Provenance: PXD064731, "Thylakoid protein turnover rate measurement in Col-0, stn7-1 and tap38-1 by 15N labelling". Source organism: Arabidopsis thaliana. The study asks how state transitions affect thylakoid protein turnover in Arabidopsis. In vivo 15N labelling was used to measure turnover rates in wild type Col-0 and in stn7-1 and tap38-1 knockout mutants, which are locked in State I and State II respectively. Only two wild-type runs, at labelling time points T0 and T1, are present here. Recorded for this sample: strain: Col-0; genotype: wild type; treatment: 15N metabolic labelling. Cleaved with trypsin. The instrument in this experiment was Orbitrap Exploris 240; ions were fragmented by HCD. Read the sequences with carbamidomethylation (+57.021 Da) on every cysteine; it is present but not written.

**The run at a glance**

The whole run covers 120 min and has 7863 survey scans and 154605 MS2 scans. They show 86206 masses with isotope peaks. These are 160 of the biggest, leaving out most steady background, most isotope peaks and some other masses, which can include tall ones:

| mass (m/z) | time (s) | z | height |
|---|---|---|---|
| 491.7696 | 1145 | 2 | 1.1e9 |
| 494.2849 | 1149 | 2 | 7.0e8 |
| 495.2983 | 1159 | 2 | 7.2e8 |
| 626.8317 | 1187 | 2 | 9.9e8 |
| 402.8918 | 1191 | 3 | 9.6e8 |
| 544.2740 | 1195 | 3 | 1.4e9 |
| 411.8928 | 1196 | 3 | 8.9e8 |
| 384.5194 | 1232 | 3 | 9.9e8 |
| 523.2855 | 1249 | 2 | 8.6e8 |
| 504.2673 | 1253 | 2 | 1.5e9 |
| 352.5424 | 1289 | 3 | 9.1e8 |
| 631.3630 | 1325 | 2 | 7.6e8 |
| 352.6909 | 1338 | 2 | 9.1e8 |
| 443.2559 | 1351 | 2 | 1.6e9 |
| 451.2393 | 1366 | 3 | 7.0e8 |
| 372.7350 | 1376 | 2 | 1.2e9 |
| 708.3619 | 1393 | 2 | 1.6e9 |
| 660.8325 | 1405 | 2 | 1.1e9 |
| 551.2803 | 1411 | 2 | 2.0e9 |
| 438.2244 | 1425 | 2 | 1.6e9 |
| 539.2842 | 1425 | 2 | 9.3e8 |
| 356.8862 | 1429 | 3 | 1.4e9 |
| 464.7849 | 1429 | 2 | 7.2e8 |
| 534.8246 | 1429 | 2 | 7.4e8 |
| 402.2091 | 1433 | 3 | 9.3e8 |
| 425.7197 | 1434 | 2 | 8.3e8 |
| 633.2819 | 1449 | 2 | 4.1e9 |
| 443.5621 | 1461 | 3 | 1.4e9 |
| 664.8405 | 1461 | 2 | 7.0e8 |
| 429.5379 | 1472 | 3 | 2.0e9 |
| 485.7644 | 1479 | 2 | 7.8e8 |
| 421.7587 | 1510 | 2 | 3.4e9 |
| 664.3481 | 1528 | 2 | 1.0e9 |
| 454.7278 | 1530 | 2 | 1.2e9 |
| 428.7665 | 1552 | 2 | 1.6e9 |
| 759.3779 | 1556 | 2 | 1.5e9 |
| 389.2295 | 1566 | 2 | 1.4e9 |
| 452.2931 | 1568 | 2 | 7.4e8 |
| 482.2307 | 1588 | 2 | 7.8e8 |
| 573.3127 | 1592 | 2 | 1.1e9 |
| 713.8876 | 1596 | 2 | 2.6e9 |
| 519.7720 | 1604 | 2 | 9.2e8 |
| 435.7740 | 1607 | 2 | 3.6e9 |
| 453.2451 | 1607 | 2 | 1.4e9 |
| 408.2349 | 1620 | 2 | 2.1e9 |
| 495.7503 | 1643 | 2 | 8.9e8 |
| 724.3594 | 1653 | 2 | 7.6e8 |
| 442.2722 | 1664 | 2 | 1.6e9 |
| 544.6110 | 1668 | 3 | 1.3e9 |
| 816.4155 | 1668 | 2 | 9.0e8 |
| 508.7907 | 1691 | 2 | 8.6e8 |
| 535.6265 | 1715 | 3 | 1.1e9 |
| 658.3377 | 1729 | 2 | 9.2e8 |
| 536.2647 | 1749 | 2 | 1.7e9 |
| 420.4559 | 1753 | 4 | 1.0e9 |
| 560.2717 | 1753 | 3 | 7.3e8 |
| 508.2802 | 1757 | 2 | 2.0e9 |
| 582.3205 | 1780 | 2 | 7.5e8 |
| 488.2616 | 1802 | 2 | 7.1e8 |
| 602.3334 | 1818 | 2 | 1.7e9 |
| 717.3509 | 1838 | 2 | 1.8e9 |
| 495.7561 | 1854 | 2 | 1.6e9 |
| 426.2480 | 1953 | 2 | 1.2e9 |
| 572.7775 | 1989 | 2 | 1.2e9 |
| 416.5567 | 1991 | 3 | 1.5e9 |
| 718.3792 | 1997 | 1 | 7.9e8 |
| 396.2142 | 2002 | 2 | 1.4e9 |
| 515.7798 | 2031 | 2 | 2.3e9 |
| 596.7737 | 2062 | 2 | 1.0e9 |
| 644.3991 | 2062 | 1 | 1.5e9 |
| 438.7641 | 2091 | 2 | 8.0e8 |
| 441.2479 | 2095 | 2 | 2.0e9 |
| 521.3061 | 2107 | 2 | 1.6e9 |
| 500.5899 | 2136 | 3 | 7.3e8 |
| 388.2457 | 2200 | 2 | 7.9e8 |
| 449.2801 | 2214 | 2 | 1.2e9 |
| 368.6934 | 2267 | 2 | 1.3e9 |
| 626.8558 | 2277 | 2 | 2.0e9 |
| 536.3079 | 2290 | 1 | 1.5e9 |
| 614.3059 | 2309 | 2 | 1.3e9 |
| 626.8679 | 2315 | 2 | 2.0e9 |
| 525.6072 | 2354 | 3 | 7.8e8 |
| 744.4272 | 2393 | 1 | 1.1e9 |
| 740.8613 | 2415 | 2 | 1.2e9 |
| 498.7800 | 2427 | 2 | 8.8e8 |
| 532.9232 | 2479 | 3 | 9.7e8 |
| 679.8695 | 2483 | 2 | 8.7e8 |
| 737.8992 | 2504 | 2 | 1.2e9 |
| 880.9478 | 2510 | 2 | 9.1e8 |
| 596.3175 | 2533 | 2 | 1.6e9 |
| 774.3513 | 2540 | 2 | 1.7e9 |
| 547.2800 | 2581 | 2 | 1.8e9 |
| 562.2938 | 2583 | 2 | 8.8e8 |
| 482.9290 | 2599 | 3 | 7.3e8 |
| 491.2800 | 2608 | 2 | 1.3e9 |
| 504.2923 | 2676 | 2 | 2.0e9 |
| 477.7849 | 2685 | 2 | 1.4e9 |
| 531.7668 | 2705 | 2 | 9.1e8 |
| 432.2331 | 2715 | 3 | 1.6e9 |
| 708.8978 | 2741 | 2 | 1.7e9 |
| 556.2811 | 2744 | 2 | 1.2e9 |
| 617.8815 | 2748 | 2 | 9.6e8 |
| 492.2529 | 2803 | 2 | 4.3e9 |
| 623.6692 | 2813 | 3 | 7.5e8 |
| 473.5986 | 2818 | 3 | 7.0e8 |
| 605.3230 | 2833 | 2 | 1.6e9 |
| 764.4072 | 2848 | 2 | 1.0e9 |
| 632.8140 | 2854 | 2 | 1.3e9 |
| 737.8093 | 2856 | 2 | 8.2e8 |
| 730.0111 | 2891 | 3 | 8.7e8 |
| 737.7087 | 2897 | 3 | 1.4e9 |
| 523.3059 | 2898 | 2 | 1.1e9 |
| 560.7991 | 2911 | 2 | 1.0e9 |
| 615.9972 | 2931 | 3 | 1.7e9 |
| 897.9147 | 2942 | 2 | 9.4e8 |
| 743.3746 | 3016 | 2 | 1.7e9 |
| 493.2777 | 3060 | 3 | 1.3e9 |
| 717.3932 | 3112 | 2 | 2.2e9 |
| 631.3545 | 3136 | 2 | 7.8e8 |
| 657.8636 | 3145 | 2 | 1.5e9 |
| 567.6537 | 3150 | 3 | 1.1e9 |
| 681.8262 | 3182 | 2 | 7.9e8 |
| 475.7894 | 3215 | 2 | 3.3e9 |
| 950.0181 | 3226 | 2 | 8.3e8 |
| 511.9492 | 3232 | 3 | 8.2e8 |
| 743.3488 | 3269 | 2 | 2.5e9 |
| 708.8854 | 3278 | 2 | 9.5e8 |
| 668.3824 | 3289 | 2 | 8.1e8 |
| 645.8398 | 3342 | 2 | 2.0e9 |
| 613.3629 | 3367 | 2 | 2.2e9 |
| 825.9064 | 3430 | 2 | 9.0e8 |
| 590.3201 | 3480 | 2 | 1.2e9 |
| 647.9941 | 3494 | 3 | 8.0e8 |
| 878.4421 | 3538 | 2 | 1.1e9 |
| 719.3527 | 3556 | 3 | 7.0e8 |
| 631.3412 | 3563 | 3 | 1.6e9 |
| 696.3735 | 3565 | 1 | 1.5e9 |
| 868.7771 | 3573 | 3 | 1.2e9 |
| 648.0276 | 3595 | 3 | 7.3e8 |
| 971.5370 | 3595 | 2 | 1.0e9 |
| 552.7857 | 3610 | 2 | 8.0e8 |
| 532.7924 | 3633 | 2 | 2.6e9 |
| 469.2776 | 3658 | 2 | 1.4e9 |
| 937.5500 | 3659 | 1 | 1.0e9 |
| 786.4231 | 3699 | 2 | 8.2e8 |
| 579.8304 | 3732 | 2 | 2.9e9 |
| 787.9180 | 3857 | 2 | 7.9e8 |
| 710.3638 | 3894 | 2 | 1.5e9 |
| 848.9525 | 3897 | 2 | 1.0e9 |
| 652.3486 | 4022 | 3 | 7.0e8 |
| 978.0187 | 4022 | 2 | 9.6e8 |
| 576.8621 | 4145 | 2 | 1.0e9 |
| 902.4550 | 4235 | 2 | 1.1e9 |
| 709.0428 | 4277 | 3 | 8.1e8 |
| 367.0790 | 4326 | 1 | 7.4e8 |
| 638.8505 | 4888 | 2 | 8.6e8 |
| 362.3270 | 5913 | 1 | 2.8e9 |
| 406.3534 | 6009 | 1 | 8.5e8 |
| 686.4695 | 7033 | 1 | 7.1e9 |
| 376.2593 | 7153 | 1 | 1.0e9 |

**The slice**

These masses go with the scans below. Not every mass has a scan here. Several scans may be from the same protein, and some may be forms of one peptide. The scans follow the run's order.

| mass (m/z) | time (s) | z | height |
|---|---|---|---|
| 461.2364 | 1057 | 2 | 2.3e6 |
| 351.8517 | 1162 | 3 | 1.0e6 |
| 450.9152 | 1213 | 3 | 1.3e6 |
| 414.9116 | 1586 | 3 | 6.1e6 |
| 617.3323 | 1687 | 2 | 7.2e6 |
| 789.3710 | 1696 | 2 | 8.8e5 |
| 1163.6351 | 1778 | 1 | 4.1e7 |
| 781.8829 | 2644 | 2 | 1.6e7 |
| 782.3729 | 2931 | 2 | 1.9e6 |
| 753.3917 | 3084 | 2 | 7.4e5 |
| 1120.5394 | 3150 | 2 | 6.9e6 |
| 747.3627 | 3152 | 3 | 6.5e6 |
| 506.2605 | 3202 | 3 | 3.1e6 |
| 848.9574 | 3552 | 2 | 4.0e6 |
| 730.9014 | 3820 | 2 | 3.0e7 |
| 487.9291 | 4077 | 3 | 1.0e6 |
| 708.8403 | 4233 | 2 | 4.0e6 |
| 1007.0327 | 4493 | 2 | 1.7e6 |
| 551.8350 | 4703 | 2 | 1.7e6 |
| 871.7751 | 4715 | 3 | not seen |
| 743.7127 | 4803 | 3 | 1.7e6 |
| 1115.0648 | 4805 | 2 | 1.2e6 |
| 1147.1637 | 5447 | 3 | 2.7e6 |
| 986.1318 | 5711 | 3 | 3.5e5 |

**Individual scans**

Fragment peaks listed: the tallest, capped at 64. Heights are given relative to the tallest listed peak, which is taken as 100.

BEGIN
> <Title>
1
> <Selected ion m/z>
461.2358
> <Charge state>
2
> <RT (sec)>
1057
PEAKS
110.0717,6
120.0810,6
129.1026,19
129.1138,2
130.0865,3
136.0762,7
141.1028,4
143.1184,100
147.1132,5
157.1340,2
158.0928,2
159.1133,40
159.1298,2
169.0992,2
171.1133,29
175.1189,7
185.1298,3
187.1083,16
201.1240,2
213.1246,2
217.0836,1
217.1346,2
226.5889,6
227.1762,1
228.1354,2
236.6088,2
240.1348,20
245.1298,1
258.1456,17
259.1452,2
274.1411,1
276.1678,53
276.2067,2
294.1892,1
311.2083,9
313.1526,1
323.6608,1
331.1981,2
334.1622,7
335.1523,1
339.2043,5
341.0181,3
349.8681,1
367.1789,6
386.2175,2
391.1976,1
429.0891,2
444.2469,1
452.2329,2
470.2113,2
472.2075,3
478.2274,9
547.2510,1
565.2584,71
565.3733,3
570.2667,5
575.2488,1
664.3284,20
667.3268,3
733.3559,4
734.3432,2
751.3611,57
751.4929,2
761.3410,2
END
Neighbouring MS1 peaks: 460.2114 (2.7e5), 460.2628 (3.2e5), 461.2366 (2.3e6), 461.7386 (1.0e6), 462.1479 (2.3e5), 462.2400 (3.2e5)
Labelled peaks: 175.12 = y1 +R | 276.17 = y2 +T | 391.20 = y3 +D | 478.23 = y4 +S | 565.26 = y5 +S | 664.33 = y6 +V | 751.36 = y7 +S | 171.11 = b2 +GL | 258.15 = b3 +S | 444.25 = b5 +VS | 158.09 = y1-NH3 | 547.25 = y5-H2O | 323.66 = y6-H2O++ | 733.36 = y7-H2O | 367.18 = y7-H2O++ | 240.13 = b3-H2O | 339.20 = b4-H2O | 143.12 = a2 | 452.23 = prec-H2O++ | 159.11 = internal SV-CO | 169.10 = internal SV-H2O | 187.11 = internal SV | 201.12 = internal LS | 217.08 = internal DT | 274.14 = internal SVS | 129.11 = imm. R
Call: GLSVSSDTR, 99%
From: Probable plastid-lipid-associated protein 1, chloroplastic (PAP1, O81439)

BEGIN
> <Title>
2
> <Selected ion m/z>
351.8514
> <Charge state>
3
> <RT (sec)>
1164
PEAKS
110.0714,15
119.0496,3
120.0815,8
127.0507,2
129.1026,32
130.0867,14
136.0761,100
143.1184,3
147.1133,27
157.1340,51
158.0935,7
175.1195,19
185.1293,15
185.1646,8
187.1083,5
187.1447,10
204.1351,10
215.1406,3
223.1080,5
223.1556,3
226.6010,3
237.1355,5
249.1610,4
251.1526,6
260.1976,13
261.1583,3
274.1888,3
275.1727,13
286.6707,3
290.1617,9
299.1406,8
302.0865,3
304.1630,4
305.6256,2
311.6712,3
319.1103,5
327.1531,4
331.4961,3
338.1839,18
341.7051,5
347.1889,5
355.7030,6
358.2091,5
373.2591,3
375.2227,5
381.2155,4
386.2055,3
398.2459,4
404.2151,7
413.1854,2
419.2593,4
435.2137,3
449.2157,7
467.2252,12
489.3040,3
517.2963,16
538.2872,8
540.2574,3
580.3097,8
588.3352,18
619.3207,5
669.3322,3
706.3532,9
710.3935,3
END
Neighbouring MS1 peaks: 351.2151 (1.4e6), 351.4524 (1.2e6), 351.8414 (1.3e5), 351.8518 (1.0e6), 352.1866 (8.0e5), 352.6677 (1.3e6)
Labelled peaks: 147.11 = y1 +K | 381.22 = y3 +SF | 619.32 = y5 +TH | 706.35 = y6 +S | 435.21 = y7++ +Y | 185.13 = b2 +AL | 129.10 = y1-H2O | 130.09 = y1-NH3 | 157.13 = a2 | 110.07 = imm. H | 120.08 = imm. F | 136.08 = imm. Y
Call: ALYSTHSFK, 98%
From: Classical AGP protein (At5g11680, Q9LYG2)

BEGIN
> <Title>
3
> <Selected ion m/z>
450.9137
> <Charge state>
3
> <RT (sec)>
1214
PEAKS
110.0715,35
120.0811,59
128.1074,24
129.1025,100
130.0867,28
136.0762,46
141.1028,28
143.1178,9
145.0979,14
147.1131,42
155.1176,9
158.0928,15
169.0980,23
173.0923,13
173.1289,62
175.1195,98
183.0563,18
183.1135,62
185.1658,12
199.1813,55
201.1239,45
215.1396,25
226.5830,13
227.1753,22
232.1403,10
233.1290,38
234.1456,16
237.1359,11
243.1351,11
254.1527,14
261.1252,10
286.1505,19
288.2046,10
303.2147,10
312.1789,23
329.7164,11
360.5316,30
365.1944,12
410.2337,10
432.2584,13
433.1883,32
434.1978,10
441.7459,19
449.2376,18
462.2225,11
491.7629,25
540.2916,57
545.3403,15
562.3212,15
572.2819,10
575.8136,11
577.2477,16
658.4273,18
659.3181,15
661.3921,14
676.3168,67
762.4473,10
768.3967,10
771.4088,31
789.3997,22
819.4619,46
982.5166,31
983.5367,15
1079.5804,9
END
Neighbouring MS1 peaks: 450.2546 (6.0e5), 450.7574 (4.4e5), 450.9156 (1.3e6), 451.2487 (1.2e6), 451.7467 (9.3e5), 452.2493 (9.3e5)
Labelled peaks: 175.12 = y1 +R | 312.18 = y2 +H | 449.24 = y3 +H | 562.32 = y4 +L | 661.39 = y5 +V | 762.45 = y6 +T | 819.46 = y7 +G | 410.23 = y7++ | 982.52 = y8 +Y | 491.76 = y8++ | 1079.58 = y9 +P | 540.29 = y9++ | 360.53 = y9+++ | 575.81 = y10++ +A | 201.12 = b2 +VT | 158.09 = y1-NH3 | 183.11 = b2-H2O | 254.15 = b3-H2O | 771.41 = b8-H2O | 173.13 = a2 | 141.10 = internal AP-CO | 145.10 = internal TA-CO | 169.10 = internal AP | 173.09 = internal TA | 233.13 = internal PY-CO | 261.13 = internal PY | 110.07 = imm. H | 136.08 = imm. Y
Call: VTAPYGTVLHHR, 99%
From: Transmembrane emp24 domain-containing protein p24delta4 (CYB, Q9FVU0)

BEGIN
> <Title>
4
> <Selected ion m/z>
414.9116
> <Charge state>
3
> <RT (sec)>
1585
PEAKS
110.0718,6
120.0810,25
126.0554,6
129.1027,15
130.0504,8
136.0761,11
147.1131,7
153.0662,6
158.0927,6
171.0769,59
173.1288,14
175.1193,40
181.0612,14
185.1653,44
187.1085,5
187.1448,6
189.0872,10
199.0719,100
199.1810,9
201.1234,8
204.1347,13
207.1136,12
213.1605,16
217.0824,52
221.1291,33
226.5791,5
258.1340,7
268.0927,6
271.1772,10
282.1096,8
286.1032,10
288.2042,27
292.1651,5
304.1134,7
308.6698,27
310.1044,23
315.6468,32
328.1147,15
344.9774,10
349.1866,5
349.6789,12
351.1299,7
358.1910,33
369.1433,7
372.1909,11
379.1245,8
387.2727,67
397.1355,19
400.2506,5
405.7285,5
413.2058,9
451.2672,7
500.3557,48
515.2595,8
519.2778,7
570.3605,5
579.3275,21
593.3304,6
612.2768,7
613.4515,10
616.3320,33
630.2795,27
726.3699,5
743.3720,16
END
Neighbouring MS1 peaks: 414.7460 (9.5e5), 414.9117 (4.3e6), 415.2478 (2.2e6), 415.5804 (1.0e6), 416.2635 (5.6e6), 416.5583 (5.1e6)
Labelled peaks: 175.12 = y1 +R | 288.20 = y2 +I | 387.27 = y3 +V | 500.36 = y4 +L | 613.45 = y5 +L | 515.26 = b4 | 258.13 = b4++ | 630.28 = b5 +D | 315.65 = b5++ | 743.37 = b6 +L | 372.19 = b6++ | 158.09 = y1-NH3 | 271.18 = y2-NH3 | 612.28 = b5-H2O
Call: DRKDDLLVIR, 99%
From: PLASTID TRANSCRIPTIONALLY ACTIVE protein 6, chloroplastic (PTAC6, Q9XI19)

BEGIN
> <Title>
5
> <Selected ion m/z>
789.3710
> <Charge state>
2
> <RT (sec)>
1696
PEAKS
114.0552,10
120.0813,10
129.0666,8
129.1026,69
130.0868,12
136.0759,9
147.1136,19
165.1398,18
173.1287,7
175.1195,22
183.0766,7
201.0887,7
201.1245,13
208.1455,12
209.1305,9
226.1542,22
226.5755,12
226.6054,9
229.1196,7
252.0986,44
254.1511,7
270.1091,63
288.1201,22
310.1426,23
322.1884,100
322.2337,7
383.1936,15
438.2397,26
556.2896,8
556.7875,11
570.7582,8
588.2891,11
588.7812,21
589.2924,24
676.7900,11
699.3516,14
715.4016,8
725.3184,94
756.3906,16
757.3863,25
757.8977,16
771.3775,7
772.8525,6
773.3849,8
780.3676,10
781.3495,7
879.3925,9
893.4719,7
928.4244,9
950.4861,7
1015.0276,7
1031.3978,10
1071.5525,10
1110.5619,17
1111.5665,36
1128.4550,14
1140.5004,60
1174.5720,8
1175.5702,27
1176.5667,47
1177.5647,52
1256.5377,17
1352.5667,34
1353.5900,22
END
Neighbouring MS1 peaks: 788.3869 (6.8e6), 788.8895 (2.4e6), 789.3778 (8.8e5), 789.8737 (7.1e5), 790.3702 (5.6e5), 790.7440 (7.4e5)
Labelled peaks: 175.12 = y1 +R | 322.19 = y2 +F | 699.35 = y5 +VYD | 928.42 = y7 +ND | 1140.50 = y9 +PD | 570.76 = y9++ | 1352.57 = y11 +PD | 676.79 = y11++ | 725.32 = y12++ +P | 226.15 = b2 +KP | 438.24 = b4 +PD | 879.39 = b8 | 1256.54 = b11 +VYD | 208.15 = b2-H2O | 209.13 = b2-NH3 | 780.37 = prec-H2O++ | 310.14 = internal PPD | 120.08 = imm. F | 136.08 = imm. Y
Call: KPPDPDNDVYDFR, 99%
From: PLASTID TRANSCRIPTIONALLY ACTIVE protein 6, chloroplastic (PTAC6, Q9XI19)

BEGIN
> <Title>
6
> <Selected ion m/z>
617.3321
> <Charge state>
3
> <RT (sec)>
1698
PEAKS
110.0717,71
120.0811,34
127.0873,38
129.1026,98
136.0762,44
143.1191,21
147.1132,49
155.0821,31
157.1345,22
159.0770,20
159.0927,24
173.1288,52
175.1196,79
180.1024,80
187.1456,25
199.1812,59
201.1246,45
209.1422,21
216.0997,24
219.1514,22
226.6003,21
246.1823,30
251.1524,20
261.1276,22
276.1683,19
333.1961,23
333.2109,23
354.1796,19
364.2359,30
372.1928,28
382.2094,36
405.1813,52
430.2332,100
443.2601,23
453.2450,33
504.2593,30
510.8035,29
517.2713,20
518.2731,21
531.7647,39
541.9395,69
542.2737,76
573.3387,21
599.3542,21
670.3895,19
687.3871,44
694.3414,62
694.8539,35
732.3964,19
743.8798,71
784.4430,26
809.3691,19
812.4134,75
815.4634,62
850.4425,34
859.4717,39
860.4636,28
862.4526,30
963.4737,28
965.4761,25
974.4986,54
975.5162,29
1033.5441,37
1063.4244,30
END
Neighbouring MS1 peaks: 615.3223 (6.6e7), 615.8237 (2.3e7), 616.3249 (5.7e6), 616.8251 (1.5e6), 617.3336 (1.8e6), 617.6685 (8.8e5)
Labelled peaks: 175.12 = y1 +R | 815.46 = y7 | 694.34 = y12++ | 743.88 = y13++ +V | 812.41 = y14++ +H | 541.94 = y14+++ | 364.24 = b3 +IIH | 518.27 = b9++ | 599.35 = y5-H2O | 199.18 = a2 | 110.07 = imm. H | 542.27 = y14+++ isotope
Call: IIHVGERDDPTTVIER, 90%
From: PLASTID TRANSCRIPTIONALLY ACTIVE protein 6, chloroplastic (PTAC6, Q9XI19)

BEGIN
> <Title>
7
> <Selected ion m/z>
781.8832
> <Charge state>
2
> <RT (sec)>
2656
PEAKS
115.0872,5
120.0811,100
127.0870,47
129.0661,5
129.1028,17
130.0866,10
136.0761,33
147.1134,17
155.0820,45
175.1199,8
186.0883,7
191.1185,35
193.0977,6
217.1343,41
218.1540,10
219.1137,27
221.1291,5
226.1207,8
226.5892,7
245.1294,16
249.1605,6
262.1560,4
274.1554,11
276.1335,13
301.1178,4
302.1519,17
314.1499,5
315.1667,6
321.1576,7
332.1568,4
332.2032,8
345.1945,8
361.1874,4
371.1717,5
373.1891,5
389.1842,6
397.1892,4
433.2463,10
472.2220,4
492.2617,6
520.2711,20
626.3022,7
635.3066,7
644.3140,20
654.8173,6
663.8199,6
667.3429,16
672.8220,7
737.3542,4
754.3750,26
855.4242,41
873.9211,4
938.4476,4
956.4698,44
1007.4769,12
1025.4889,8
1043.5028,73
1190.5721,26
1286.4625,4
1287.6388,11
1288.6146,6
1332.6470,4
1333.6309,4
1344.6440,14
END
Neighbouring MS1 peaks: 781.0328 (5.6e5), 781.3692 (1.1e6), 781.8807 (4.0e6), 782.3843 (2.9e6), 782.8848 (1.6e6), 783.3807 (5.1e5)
Labelled peaks: 147.11 = y1 +K | 218.15 = y2 +A | 433.25 = y4 +TN | 520.27 = y5 +S | 667.34 = y6 +F | 754.38 = y7 +S | 855.42 = y8 +T | 956.47 = y9 +T | 1190.57 = y11 +FS | 1287.64 = y12 +P | 644.31 = y12++ | 1344.64 = y13 +G | 672.82 = y13++ | 219.11 = b2 +FA | 276.13 = b3 +G | 373.19 = b4 +P | 1043.50 = b10 | 129.10 = y1-H2O | 130.09 = y1-NH3 | 315.17 = y3-NH3 | 737.35 = y7-NH3 | 938.45 = y9-H2O | 635.31 = y12-H2O++ | 663.82 = y13-H2O++ | 1025.49 = b10-H2O | 191.12 = a2 | 345.19 = a4 | 127.09 = internal GP-CO | 129.07 = internal AG | 155.08 = internal GP | 186.09 = internal NA | 217.13 = internal PF-CO | 226.12 = internal AGP | 245.13 = internal PF | 302.15 = internal GPF | 389.18 = internal GPFS | 120.08 = imm. F
Call: FAGPFSTTSFSTNAK, 99%
From: Probable plastid-lipid-associated protein 1, chloroplastic (PAP1, O81439)

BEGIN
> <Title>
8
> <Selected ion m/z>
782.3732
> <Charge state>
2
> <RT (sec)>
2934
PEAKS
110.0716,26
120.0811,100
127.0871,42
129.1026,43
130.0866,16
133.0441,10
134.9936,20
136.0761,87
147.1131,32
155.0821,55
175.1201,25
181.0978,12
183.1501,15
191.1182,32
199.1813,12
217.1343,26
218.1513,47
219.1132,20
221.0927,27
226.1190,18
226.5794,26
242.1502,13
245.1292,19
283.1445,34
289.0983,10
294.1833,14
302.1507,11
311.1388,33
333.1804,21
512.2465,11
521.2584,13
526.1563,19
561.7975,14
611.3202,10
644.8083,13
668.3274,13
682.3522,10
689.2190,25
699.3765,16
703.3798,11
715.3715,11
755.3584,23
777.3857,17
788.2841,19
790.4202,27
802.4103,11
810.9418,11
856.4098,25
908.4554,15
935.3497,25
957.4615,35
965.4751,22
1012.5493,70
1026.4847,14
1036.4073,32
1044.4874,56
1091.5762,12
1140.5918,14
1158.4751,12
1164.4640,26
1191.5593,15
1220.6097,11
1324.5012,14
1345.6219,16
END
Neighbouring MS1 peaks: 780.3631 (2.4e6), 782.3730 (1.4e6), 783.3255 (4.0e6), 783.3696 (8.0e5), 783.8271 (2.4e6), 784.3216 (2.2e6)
Against scan 7, this peptide measures about 0.98 Da heavier. Shared peaks include that scan's b2, y1 and y2. Moved by the same mass: scan 7's y5 to 521.26, y6 to 668.33, y7 to 755.36, y8 to 856.41, y9 to 957.46.
Labelled peaks: 147.11 = y1 +K | 218.15 = y2 +A | 333.18 = y3 +N(deam) | 521.26 = y5 +ST | 668.33 = y6 +F | 755.36 = y7 +S | 856.41 = y8 +T | 957.46 = y9 +T | 1044.49 = y10 +S | 1191.56 = y11 +F | 644.81 = y12++ +P | 1345.62 = y13 +G | 219.11 = b2 +FA | 129.10 = y1-H2O | 130.09 = y1-NH3 | 1026.48 = y10-H2O | 191.12 = a2 | 226.12 = internal AGP | 302.15 = internal GPF | 120.08 = imm. F
Call: FAGPFSTTSFSTN(deam)AK, 99%
From: Probable plastid-lipid-associated protein 1, chloroplastic (PAP1, O81439)

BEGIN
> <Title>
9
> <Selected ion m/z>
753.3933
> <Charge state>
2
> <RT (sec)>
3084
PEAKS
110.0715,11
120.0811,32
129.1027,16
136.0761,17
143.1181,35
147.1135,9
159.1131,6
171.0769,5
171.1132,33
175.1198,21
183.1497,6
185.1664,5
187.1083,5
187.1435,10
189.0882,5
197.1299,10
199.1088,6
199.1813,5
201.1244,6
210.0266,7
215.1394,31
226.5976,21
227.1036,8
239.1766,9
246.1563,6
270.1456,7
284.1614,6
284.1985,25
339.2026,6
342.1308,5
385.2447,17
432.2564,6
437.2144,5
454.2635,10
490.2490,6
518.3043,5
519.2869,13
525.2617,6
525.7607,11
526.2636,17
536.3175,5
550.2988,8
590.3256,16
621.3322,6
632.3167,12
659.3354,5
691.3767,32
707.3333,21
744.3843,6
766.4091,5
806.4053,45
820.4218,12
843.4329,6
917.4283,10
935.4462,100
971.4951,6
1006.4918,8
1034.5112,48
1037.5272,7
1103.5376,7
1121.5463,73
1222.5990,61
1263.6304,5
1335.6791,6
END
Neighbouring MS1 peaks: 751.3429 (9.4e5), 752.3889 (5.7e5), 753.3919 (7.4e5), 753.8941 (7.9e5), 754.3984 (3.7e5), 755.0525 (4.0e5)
Labelled peaks: 175.12 = y1 +R | 246.16 = y2 +A | 432.26 = y4 +SV | 519.29 = y5 +S | 590.33 = y6 +A | 691.38 = y7 +T | 806.41 = y8 +D | 935.45 = y9 +Q(deam) | 1034.51 = y10 +V | 1121.55 = y11 +S | 1222.60 = y12 +T | 1335.68 = y13 +L | 171.11 = b2 +GL | 284.20 = b3 +L | 385.24 = b4 +T | 917.43 = y9-H2O | 1103.54 = y11-H2O | 659.34 = y13-H2O++ | 454.26 = b5-H2O | 143.12 = a2 | 744.38 = prec-H2O++ | 159.11 = internal SV-CO | 171.08 = internal TS-H2O | 187.11 = internal SV | 187.14 = internal LT-CO | 189.09 = internal TS | 197.13 = internal LT-H2O | 215.14 = internal LT
Call: GLLTSVQ(deam)DTASSVAR, 99%
From: Probable plastid-lipid-associated protein 1, chloroplastic (PAP1, O81439) (or a close relative)

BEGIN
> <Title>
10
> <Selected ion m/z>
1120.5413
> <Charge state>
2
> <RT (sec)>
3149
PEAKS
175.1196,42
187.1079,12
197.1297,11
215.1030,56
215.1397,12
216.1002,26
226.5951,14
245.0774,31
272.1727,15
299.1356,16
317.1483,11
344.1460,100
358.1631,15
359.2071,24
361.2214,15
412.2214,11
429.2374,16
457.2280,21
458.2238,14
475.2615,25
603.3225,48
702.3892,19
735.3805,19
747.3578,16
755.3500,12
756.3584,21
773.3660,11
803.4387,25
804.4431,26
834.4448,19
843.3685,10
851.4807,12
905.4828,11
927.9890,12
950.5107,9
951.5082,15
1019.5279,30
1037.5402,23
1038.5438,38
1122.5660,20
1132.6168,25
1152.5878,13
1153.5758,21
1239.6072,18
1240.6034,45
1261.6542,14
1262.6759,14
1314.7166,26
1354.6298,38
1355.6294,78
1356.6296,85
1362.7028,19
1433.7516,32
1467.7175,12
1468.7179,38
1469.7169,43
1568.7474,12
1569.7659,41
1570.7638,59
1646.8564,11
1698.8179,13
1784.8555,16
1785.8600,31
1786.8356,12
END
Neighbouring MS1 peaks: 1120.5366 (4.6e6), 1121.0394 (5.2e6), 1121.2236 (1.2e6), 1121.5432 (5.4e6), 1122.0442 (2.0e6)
Labelled peaks: 175.12 = y1 +R | 361.22 = y3 +SV | 475.26 = y4 +N | 603.32 = y5 +Q | 702.39 = y6 +V | 803.44 = y7 +T | 950.51 = y8 +F | 1037.54 = y9 +S | 1239.61 = y11 +SD | 1354.63 = y12 +D | 1467.72 = y13 +I | 1568.75 = y14 +T | 215.10 = b2 +VD | 344.15 = b3 +E | 457.23 = b4 +I | 773.37 = b7 +SQT | 1019.53 = y9-H2O | 755.35 = b7-H2O | 187.11 = a2 | 429.24 = a4 | 299.14 = internal SQT-H2O | 317.15 = internal SQT | 358.16 = internal DEI | 458.22 = internal EISQ | 804.44 = y7 isotope
Call: VDEISQTIDSDSFTVQNSVR, 99%
From: Probable plastid-lipid-associated protein 1, chloroplastic (PAP1, O81439)

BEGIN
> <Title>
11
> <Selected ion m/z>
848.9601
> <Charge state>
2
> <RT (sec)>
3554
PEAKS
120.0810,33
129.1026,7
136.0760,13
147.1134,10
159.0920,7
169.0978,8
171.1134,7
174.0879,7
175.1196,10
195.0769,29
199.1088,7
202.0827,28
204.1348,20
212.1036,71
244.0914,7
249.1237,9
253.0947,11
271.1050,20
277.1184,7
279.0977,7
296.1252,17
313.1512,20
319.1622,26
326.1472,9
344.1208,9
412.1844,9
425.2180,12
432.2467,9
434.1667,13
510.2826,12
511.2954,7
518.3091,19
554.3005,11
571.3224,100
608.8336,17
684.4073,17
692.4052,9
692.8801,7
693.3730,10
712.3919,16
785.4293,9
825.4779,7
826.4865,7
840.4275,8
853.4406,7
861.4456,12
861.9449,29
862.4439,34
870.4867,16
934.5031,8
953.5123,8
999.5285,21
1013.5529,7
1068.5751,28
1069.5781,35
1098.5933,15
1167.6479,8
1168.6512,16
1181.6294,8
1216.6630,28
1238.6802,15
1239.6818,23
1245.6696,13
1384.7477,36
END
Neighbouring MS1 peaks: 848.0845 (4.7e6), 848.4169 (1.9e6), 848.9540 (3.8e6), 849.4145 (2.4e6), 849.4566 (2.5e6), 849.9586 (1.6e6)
Labelled peaks: 147.11 = y1 +K | 204.13 = y2 +G | 319.16 = y3 +N(deam) | 432.25 = y4 +L | 692.41 = y6 +FL | 1216.66 = y11 | 608.83 = y11++ | 1384.75 = y13 +PA | 692.88 = y13++ | 212.10 = b2 +NP | 313.15 = b3 +T | 129.10 = y1-H2O | 195.08 = b2-NH3 | 296.13 = b3-NH3 | 412.18 = internal APNE | 120.08 = imm. F
Call: NPTPAPNEALFLLN(deam)GK, 99%
From: Probable plastid-lipid-associated protein 1, chloroplastic (PAP1, O81439)

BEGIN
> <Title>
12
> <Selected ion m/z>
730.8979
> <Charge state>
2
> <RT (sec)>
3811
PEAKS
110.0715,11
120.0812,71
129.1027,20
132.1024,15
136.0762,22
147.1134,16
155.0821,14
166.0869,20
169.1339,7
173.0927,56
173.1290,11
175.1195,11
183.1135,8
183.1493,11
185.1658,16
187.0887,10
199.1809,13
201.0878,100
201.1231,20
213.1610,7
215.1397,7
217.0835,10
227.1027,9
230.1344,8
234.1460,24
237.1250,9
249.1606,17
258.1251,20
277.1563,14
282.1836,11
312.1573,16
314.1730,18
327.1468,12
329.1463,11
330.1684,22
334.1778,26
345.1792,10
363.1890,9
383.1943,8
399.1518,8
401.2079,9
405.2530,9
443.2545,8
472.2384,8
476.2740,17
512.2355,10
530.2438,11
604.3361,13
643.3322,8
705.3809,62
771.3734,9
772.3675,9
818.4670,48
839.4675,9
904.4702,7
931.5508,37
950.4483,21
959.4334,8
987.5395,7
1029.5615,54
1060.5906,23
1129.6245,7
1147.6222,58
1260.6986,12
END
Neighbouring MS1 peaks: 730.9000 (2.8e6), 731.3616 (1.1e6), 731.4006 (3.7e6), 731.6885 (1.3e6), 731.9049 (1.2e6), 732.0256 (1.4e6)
Labelled peaks: 147.11 = y1 +K | 234.15 = y2 +S | 363.19 = y3 +E | 476.27 = y4 +L | 604.34 = y5 +Q | 705.38 = y6 +T | 818.47 = y7 +I | 931.55 = y8 +L | 1060.59 = y9 +E | 1147.62 = y10 +S | 1260.70 = y11 +I | 201.09 = b2 +AE | 314.17 = b3 +I | 401.21 = b4 +S | 530.24 = b5 +E | 643.33 = b6 +L | 129.10 = y1-H2O | 345.18 = y3-H2O | 1129.62 = y10-H2O | 383.19 = b4-H2O | 512.24 = b5-H2O | 173.09 = a2 | 173.13 = internal IS-CO | 183.11 = internal IS-H2O | 201.12 = internal IS | 215.14 = internal IT | 217.08 = internal SE | 312.16 = internal EIS-H2O | 330.17 = internal EIS | 443.25 = internal ISEL
Call: AEISELITQLESK, 99%
From: Probable plastid-lipid-associated protein 1, chloroplastic (PAP1, O81439)

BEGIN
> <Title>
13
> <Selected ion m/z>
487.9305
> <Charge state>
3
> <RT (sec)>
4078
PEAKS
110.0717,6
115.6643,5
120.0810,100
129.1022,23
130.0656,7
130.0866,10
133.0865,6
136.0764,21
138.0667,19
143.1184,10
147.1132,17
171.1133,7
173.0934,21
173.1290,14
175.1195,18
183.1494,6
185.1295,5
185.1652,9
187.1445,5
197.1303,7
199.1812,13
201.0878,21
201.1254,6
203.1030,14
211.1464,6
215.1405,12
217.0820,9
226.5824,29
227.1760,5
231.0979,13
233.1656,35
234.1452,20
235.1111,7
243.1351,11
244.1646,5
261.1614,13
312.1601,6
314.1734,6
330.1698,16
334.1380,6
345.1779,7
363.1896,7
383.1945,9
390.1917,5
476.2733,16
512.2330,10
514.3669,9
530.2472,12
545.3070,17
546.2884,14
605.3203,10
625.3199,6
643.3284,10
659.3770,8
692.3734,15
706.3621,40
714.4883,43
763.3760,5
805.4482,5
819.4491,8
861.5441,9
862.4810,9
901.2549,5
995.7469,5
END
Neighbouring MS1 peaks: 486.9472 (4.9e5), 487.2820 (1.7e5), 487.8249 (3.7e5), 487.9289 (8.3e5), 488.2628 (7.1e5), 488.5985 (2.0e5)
Against scan 12, the neutral mass is about 0.99 Da heavier. Shared peaks include that scan's b2, b3, b5, b6, y1, y2, y3 and y4. Moved by the same mass: that scan's y5 to 605.32, y6 to 706.36, y7 to 819.45.
Labelled peaks: 147.11 = y1 +K | 234.15 = y2 +S | 363.19 = y3 +E | 476.27 = y4 +L | 605.32 = y5 +Q(deam) | 706.36 = y6 +T | 819.45 = y7 +I | 201.09 = b2 +AE | 314.17 = b3 +I | 530.25 = b5 +SE | 643.33 = b6 +L | 129.10 = y1-H2O | 130.09 = y1-NH3 | 345.18 = y3-H2O | 383.19 = b4-H2O | 512.23 = b5-H2O | 625.32 = b6-H2O | 173.09 = a2 | 330.17 = internal EIS
Call: AEISELITQ(deam)LESK, 99%
From: Probable plastid-lipid-associated protein 1, chloroplastic (PAP1, O81439)

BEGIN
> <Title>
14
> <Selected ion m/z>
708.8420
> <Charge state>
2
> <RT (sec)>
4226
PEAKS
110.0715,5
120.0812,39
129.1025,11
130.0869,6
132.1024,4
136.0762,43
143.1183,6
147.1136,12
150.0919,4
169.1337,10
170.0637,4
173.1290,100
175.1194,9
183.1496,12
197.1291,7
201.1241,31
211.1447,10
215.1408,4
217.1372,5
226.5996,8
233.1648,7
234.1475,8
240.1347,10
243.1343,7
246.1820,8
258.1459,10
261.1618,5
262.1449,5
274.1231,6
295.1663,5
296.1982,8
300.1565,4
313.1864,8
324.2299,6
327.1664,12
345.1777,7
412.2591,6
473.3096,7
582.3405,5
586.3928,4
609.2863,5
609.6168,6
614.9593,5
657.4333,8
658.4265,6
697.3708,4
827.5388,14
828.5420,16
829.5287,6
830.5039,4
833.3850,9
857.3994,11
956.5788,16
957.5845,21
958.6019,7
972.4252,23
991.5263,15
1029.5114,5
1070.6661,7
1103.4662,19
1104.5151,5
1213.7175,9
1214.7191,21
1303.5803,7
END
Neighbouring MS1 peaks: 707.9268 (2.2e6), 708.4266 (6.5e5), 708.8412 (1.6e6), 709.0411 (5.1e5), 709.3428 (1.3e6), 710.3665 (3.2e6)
Labelled peaks: 175.12 = y1 +R | 582.34 = y4 +FFI | 697.37 = y5 +D | 857.40 = y6 +C | 972.43 = y7 +D | 1103.47 = y8 +M | 1303.58 = y10 +SL | 201.12 = b2 +LS | 296.20 = b3-H2O | 173.13 = a2 | 120.08 = imm. F
Call: LSLMDCDFFIR, 99%
From: PLASTID TRANSCRIPTIONALLY ACTIVE protein 6, chloroplastic (PTAC6, Q9XI19)

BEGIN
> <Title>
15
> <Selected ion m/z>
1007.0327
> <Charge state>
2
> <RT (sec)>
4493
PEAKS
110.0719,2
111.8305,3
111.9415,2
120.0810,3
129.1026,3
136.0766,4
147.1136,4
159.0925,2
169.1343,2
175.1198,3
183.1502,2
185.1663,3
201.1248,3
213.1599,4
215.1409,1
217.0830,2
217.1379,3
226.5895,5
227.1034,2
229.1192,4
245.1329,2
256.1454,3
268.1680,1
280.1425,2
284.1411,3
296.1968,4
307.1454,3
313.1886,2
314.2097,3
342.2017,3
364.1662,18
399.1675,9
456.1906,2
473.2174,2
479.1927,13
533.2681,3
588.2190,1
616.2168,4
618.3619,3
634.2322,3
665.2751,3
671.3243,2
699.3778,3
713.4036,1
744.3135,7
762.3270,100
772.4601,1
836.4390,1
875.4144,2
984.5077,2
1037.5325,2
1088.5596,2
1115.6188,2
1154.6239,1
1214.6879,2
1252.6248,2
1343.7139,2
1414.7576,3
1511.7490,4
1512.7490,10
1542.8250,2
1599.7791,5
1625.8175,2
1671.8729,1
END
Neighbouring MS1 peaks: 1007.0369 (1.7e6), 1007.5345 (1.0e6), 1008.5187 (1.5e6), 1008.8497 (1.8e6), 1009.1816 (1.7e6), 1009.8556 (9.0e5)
Labelled peaks: 147.11 = y1 +K | 772.46 = y6 | 1115.62 = y9 +EVD | 1214.69 = y10 +V | 1343.71 = y11 +E | 1414.76 = y12 +A | 1542.83 = y13 +Q | 1671.87 = y14 +E | 836.44 = y14++ | 229.12 = b2 +DL | 342.20 = b3 +I | 1625.82 = b14 | 129.10 = y1-H2O | 699.38 = y12-NH3++ | 201.12 = a2 | 314.21 = a3
Call: DLIEQAEVEVDRLDQLK, 90%
From: 65-kDa microtubule-associated protein 1 (MAP65-1, Q9FLP0) (or a close relative)

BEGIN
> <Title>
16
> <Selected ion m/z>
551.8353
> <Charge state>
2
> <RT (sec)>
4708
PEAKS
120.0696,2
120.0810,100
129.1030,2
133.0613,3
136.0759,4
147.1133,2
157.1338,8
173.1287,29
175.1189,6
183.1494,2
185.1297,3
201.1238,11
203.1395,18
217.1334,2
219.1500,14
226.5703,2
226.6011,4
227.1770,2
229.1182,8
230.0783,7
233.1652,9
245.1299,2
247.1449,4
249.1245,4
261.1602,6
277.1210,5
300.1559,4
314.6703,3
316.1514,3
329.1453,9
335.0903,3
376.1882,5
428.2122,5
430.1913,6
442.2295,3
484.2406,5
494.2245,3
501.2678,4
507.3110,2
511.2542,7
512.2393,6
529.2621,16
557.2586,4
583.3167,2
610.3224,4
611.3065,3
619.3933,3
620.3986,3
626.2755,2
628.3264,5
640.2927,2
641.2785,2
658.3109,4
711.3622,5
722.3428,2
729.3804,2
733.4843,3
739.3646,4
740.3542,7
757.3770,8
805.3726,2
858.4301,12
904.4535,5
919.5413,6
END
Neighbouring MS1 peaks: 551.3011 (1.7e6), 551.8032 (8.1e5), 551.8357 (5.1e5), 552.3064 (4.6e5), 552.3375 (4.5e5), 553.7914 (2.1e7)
Labelled peaks: 175.12 = y1 +R | 619.39 = y5 | 185.13 = b2 +AL | 300.16 = b3 +D | 507.31 = y9-H2O++ | 157.13 = a2 | 120.08 = imm. F
Call: ALDALIAFLR, 90%
From: Protein MOR1 (MOR1, Q94FN2)

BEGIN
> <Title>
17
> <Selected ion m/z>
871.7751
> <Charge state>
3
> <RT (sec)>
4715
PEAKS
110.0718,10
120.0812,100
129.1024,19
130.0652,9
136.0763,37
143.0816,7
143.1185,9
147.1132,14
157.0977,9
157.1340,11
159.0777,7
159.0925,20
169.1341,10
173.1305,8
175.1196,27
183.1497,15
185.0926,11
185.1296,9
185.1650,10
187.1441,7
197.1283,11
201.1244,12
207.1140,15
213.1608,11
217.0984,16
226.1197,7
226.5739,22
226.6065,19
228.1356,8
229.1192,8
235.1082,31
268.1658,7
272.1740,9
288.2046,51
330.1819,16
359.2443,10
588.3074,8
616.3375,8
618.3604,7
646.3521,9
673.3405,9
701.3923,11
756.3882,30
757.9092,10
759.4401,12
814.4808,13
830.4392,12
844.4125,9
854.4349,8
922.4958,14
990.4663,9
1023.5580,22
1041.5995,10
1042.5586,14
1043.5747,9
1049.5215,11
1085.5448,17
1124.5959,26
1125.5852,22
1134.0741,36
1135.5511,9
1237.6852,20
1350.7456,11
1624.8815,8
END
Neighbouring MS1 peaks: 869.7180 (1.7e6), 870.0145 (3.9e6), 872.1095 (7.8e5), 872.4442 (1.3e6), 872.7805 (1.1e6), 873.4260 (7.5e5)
Labelled peaks: 175.12 = y1 +R | 288.20 = y2 +L | 646.35 = y5 +DKD | 759.44 = y6 +L | 922.50 = y7 +Y | 1023.56 = y8 +T | 1124.60 = y9 +T | 1237.69 = y10 +L | 235.11 = b2 +FS | 990.47 = b9 | 217.10 = b2-H2O | 330.18 = b3-H2O | 207.11 = a2 | 157.10 = internal PS-CO | 173.13 = internal SL-CO | 185.09 = internal PS | 201.12 = internal SL | 229.12 = internal LD | 120.08 = imm. F | 136.08 = imm. Y | 159.09 = imm. W
Call: FSLPSDNTQSWLLTTYLDKDLR, 99%
From: Probable plastid-lipid-associated protein 1, chloroplastic (PAP1, O81439)

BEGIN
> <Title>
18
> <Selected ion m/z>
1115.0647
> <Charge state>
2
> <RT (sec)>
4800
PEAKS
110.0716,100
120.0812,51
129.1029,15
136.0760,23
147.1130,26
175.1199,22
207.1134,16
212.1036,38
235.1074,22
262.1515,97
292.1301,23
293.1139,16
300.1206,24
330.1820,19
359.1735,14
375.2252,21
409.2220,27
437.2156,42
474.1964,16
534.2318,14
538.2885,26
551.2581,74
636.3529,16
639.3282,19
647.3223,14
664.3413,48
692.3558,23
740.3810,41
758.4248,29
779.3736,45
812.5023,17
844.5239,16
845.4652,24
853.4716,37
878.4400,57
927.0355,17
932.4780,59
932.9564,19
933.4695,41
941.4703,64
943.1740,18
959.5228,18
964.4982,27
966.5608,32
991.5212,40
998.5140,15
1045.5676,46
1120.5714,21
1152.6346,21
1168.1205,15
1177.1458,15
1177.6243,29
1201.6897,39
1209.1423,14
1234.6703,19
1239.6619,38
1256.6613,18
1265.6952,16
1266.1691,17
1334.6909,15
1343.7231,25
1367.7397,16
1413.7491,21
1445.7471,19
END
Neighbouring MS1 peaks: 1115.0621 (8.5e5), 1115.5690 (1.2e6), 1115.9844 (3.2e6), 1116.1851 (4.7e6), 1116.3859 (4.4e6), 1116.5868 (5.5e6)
Labelled peaks: 147.11 = y1 +K | 375.23 = y3 +LD | 538.29 = y4 +Y | 639.33 = y5 +T | 740.38 = y6 +T | 853.47 = y7 +L | 966.56 = y8 +L | 1152.63 = y9 +W | 1239.66 = y10 +S | 1367.74 = y11 +Q | 941.47 = y16++ | 235.11 = b2 +FS | 129.10 = y1-H2O | 932.48 = y16-H2O++ | 932.96 = y16-NH3++ | 330.18 = b3-H2O | 207.11 = a2 | 300.12 = internal PSD | 120.08 = imm. F | 136.08 = imm. Y
Call: FSLPSDNTQSWLLTTYLDK, 99%
From: Probable plastid-lipid-associated protein 1, chloroplastic (PAP1, O81439)

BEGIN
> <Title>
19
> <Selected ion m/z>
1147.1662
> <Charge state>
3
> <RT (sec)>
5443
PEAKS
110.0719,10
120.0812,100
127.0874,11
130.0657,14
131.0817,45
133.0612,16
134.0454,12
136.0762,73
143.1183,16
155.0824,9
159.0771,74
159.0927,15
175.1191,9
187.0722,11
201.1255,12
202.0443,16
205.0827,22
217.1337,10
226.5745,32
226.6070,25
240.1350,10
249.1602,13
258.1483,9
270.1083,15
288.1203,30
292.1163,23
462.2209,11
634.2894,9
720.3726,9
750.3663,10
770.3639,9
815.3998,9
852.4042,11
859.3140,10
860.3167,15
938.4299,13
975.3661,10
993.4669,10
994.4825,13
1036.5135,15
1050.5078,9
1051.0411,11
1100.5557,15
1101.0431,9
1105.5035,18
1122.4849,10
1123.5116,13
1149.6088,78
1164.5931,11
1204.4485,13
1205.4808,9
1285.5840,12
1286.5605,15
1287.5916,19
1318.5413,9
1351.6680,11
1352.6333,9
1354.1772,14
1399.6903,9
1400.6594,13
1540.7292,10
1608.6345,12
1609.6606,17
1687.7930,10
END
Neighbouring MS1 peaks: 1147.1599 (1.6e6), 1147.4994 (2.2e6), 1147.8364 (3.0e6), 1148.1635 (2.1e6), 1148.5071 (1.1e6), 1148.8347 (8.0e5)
Labelled peaks: -
Call: not identified

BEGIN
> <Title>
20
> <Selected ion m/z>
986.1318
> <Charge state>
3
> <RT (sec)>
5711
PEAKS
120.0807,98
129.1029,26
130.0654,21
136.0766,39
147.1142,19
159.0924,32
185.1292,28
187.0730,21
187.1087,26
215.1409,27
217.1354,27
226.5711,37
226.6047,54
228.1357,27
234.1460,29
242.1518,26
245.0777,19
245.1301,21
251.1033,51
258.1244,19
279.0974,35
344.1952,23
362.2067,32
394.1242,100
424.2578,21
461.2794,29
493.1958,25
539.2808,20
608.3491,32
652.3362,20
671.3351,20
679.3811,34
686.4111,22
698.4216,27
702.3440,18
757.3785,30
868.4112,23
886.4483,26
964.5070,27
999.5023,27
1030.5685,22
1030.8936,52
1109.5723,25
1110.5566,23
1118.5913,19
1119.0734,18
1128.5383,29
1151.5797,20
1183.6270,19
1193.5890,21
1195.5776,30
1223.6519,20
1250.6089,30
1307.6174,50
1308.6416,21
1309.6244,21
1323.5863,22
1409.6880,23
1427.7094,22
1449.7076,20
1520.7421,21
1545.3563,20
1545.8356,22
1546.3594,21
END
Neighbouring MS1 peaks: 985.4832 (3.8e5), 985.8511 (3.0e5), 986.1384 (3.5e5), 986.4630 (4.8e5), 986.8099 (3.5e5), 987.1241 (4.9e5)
Labelled peaks: 147.11 = y1 +K | 234.15 = y2 +S | 362.21 = y3 +Q | 461.28 = y4 +V | 608.35 = y5 +F | 679.38 = y6 +A | 964.51 = y9 +GDI | 1193.59 = y12 +GGD | 1250.61 = y13 +G | 1307.62 = y14 +G | 1449.71 = y16 +AA | 1520.74 = y17 +A | 279.10 = b2 +DY | 394.12 = b3 +D | 493.20 = b4 +V | 1323.59 = b12 | 129.10 = y1-H2O | 344.20 = y3-H2O | 251.10 = a2 | 185.13 = internal LA | 228.14 = internal VQ | 424.26 = internal PLAAA | 120.08 = imm. F | 136.08 = imm. Y
Call: DYDVEYDPLAAAIAAAGGGGDGDIAFVQSK, 99%
From: PLASTID TRANSCRIPTIONALLY ACTIVE protein 6, chloroplastic (PTAC6, Q9XI19)

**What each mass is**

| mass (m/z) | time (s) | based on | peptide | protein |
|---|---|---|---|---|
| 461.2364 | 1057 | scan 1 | GLSVSSDTR | PAP1 |
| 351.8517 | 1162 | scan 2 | ALYSTHSFK | Classical AGP protein (Q9LYG2) |
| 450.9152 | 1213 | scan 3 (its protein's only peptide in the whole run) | VTAPYGTVLHHR | CYB (rests on one peptide) |
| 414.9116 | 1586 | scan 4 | DRKDDLLVIR | PTAC6 |
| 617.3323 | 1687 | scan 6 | IIHVGERDDPTTVIER | PTAC6 |
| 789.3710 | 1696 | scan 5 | KPPDPDNDVYDFR | PTAC6 |
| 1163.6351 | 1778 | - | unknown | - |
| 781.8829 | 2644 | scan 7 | FAGPFSTTSFSTNAK | PAP1 |
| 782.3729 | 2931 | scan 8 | FAGPFSTTSFSTN(deam)AK | PAP1 |
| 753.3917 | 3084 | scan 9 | GLLTSVQ(deam)DTASSVAR | PAP1 (or a close relative) |
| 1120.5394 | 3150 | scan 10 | VDEISQTIDSDSFTVQNSVR | PAP1 |
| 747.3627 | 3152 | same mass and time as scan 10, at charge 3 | VDEISQTIDSDSFTVQNSVR | PAP1 |
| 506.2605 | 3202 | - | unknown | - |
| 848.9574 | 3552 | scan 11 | NPTPAPNEALFLLN(deam)GK | PAP1 |
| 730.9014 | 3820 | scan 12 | AEISELITQLESK | PAP1 |
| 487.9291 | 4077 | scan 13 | AEISELITQ(deam)LESK | PAP1 |
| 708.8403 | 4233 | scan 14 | LSLMDCDFFIR | PTAC6 |
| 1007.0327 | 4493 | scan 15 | DLIEQAEVEVDRLDQLK | MAP65-1 (or a close relative) |
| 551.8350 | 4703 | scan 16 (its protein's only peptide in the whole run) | ALDALIAFLR | MOR1 (rests on one peptide) |
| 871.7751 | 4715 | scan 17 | FSLPSDNTQSWLLTTYLDKDLR | PAP1 |
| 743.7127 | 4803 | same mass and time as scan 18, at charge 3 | FSLPSDNTQSWLLTTYLDK | PAP1 |
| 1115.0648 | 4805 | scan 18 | FSLPSDNTQSWLLTTYLDK | PAP1 |
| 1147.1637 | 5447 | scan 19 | unknown | - |
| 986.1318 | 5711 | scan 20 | DYDVEYDPLAAAIAAAGGGGDGDIAFVQSK | PTAC6 |

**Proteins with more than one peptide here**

- Scans 1, 7, 8, 9, 10, 11, 12, 13, 17 and 18: 8 peptides of Probable plastid-lipid-associated protein 1, chloroplastic (PAP1, O81439). These scans cover residues 108-145, 170-204, 251-265 and 275-296 of its 318 residues. 1 of the peptides could also come from a close relative.
- Scans 4, 5, 6, 14 and 20: 5 peptides of PLASTID TRANSCRIPTIONALLY ACTIVE protein 6, chloroplastic (PTAC6, Q9XI19). These scans cover residues 83-112, 138-161, 270-279 and 287-302 of its 328 residues.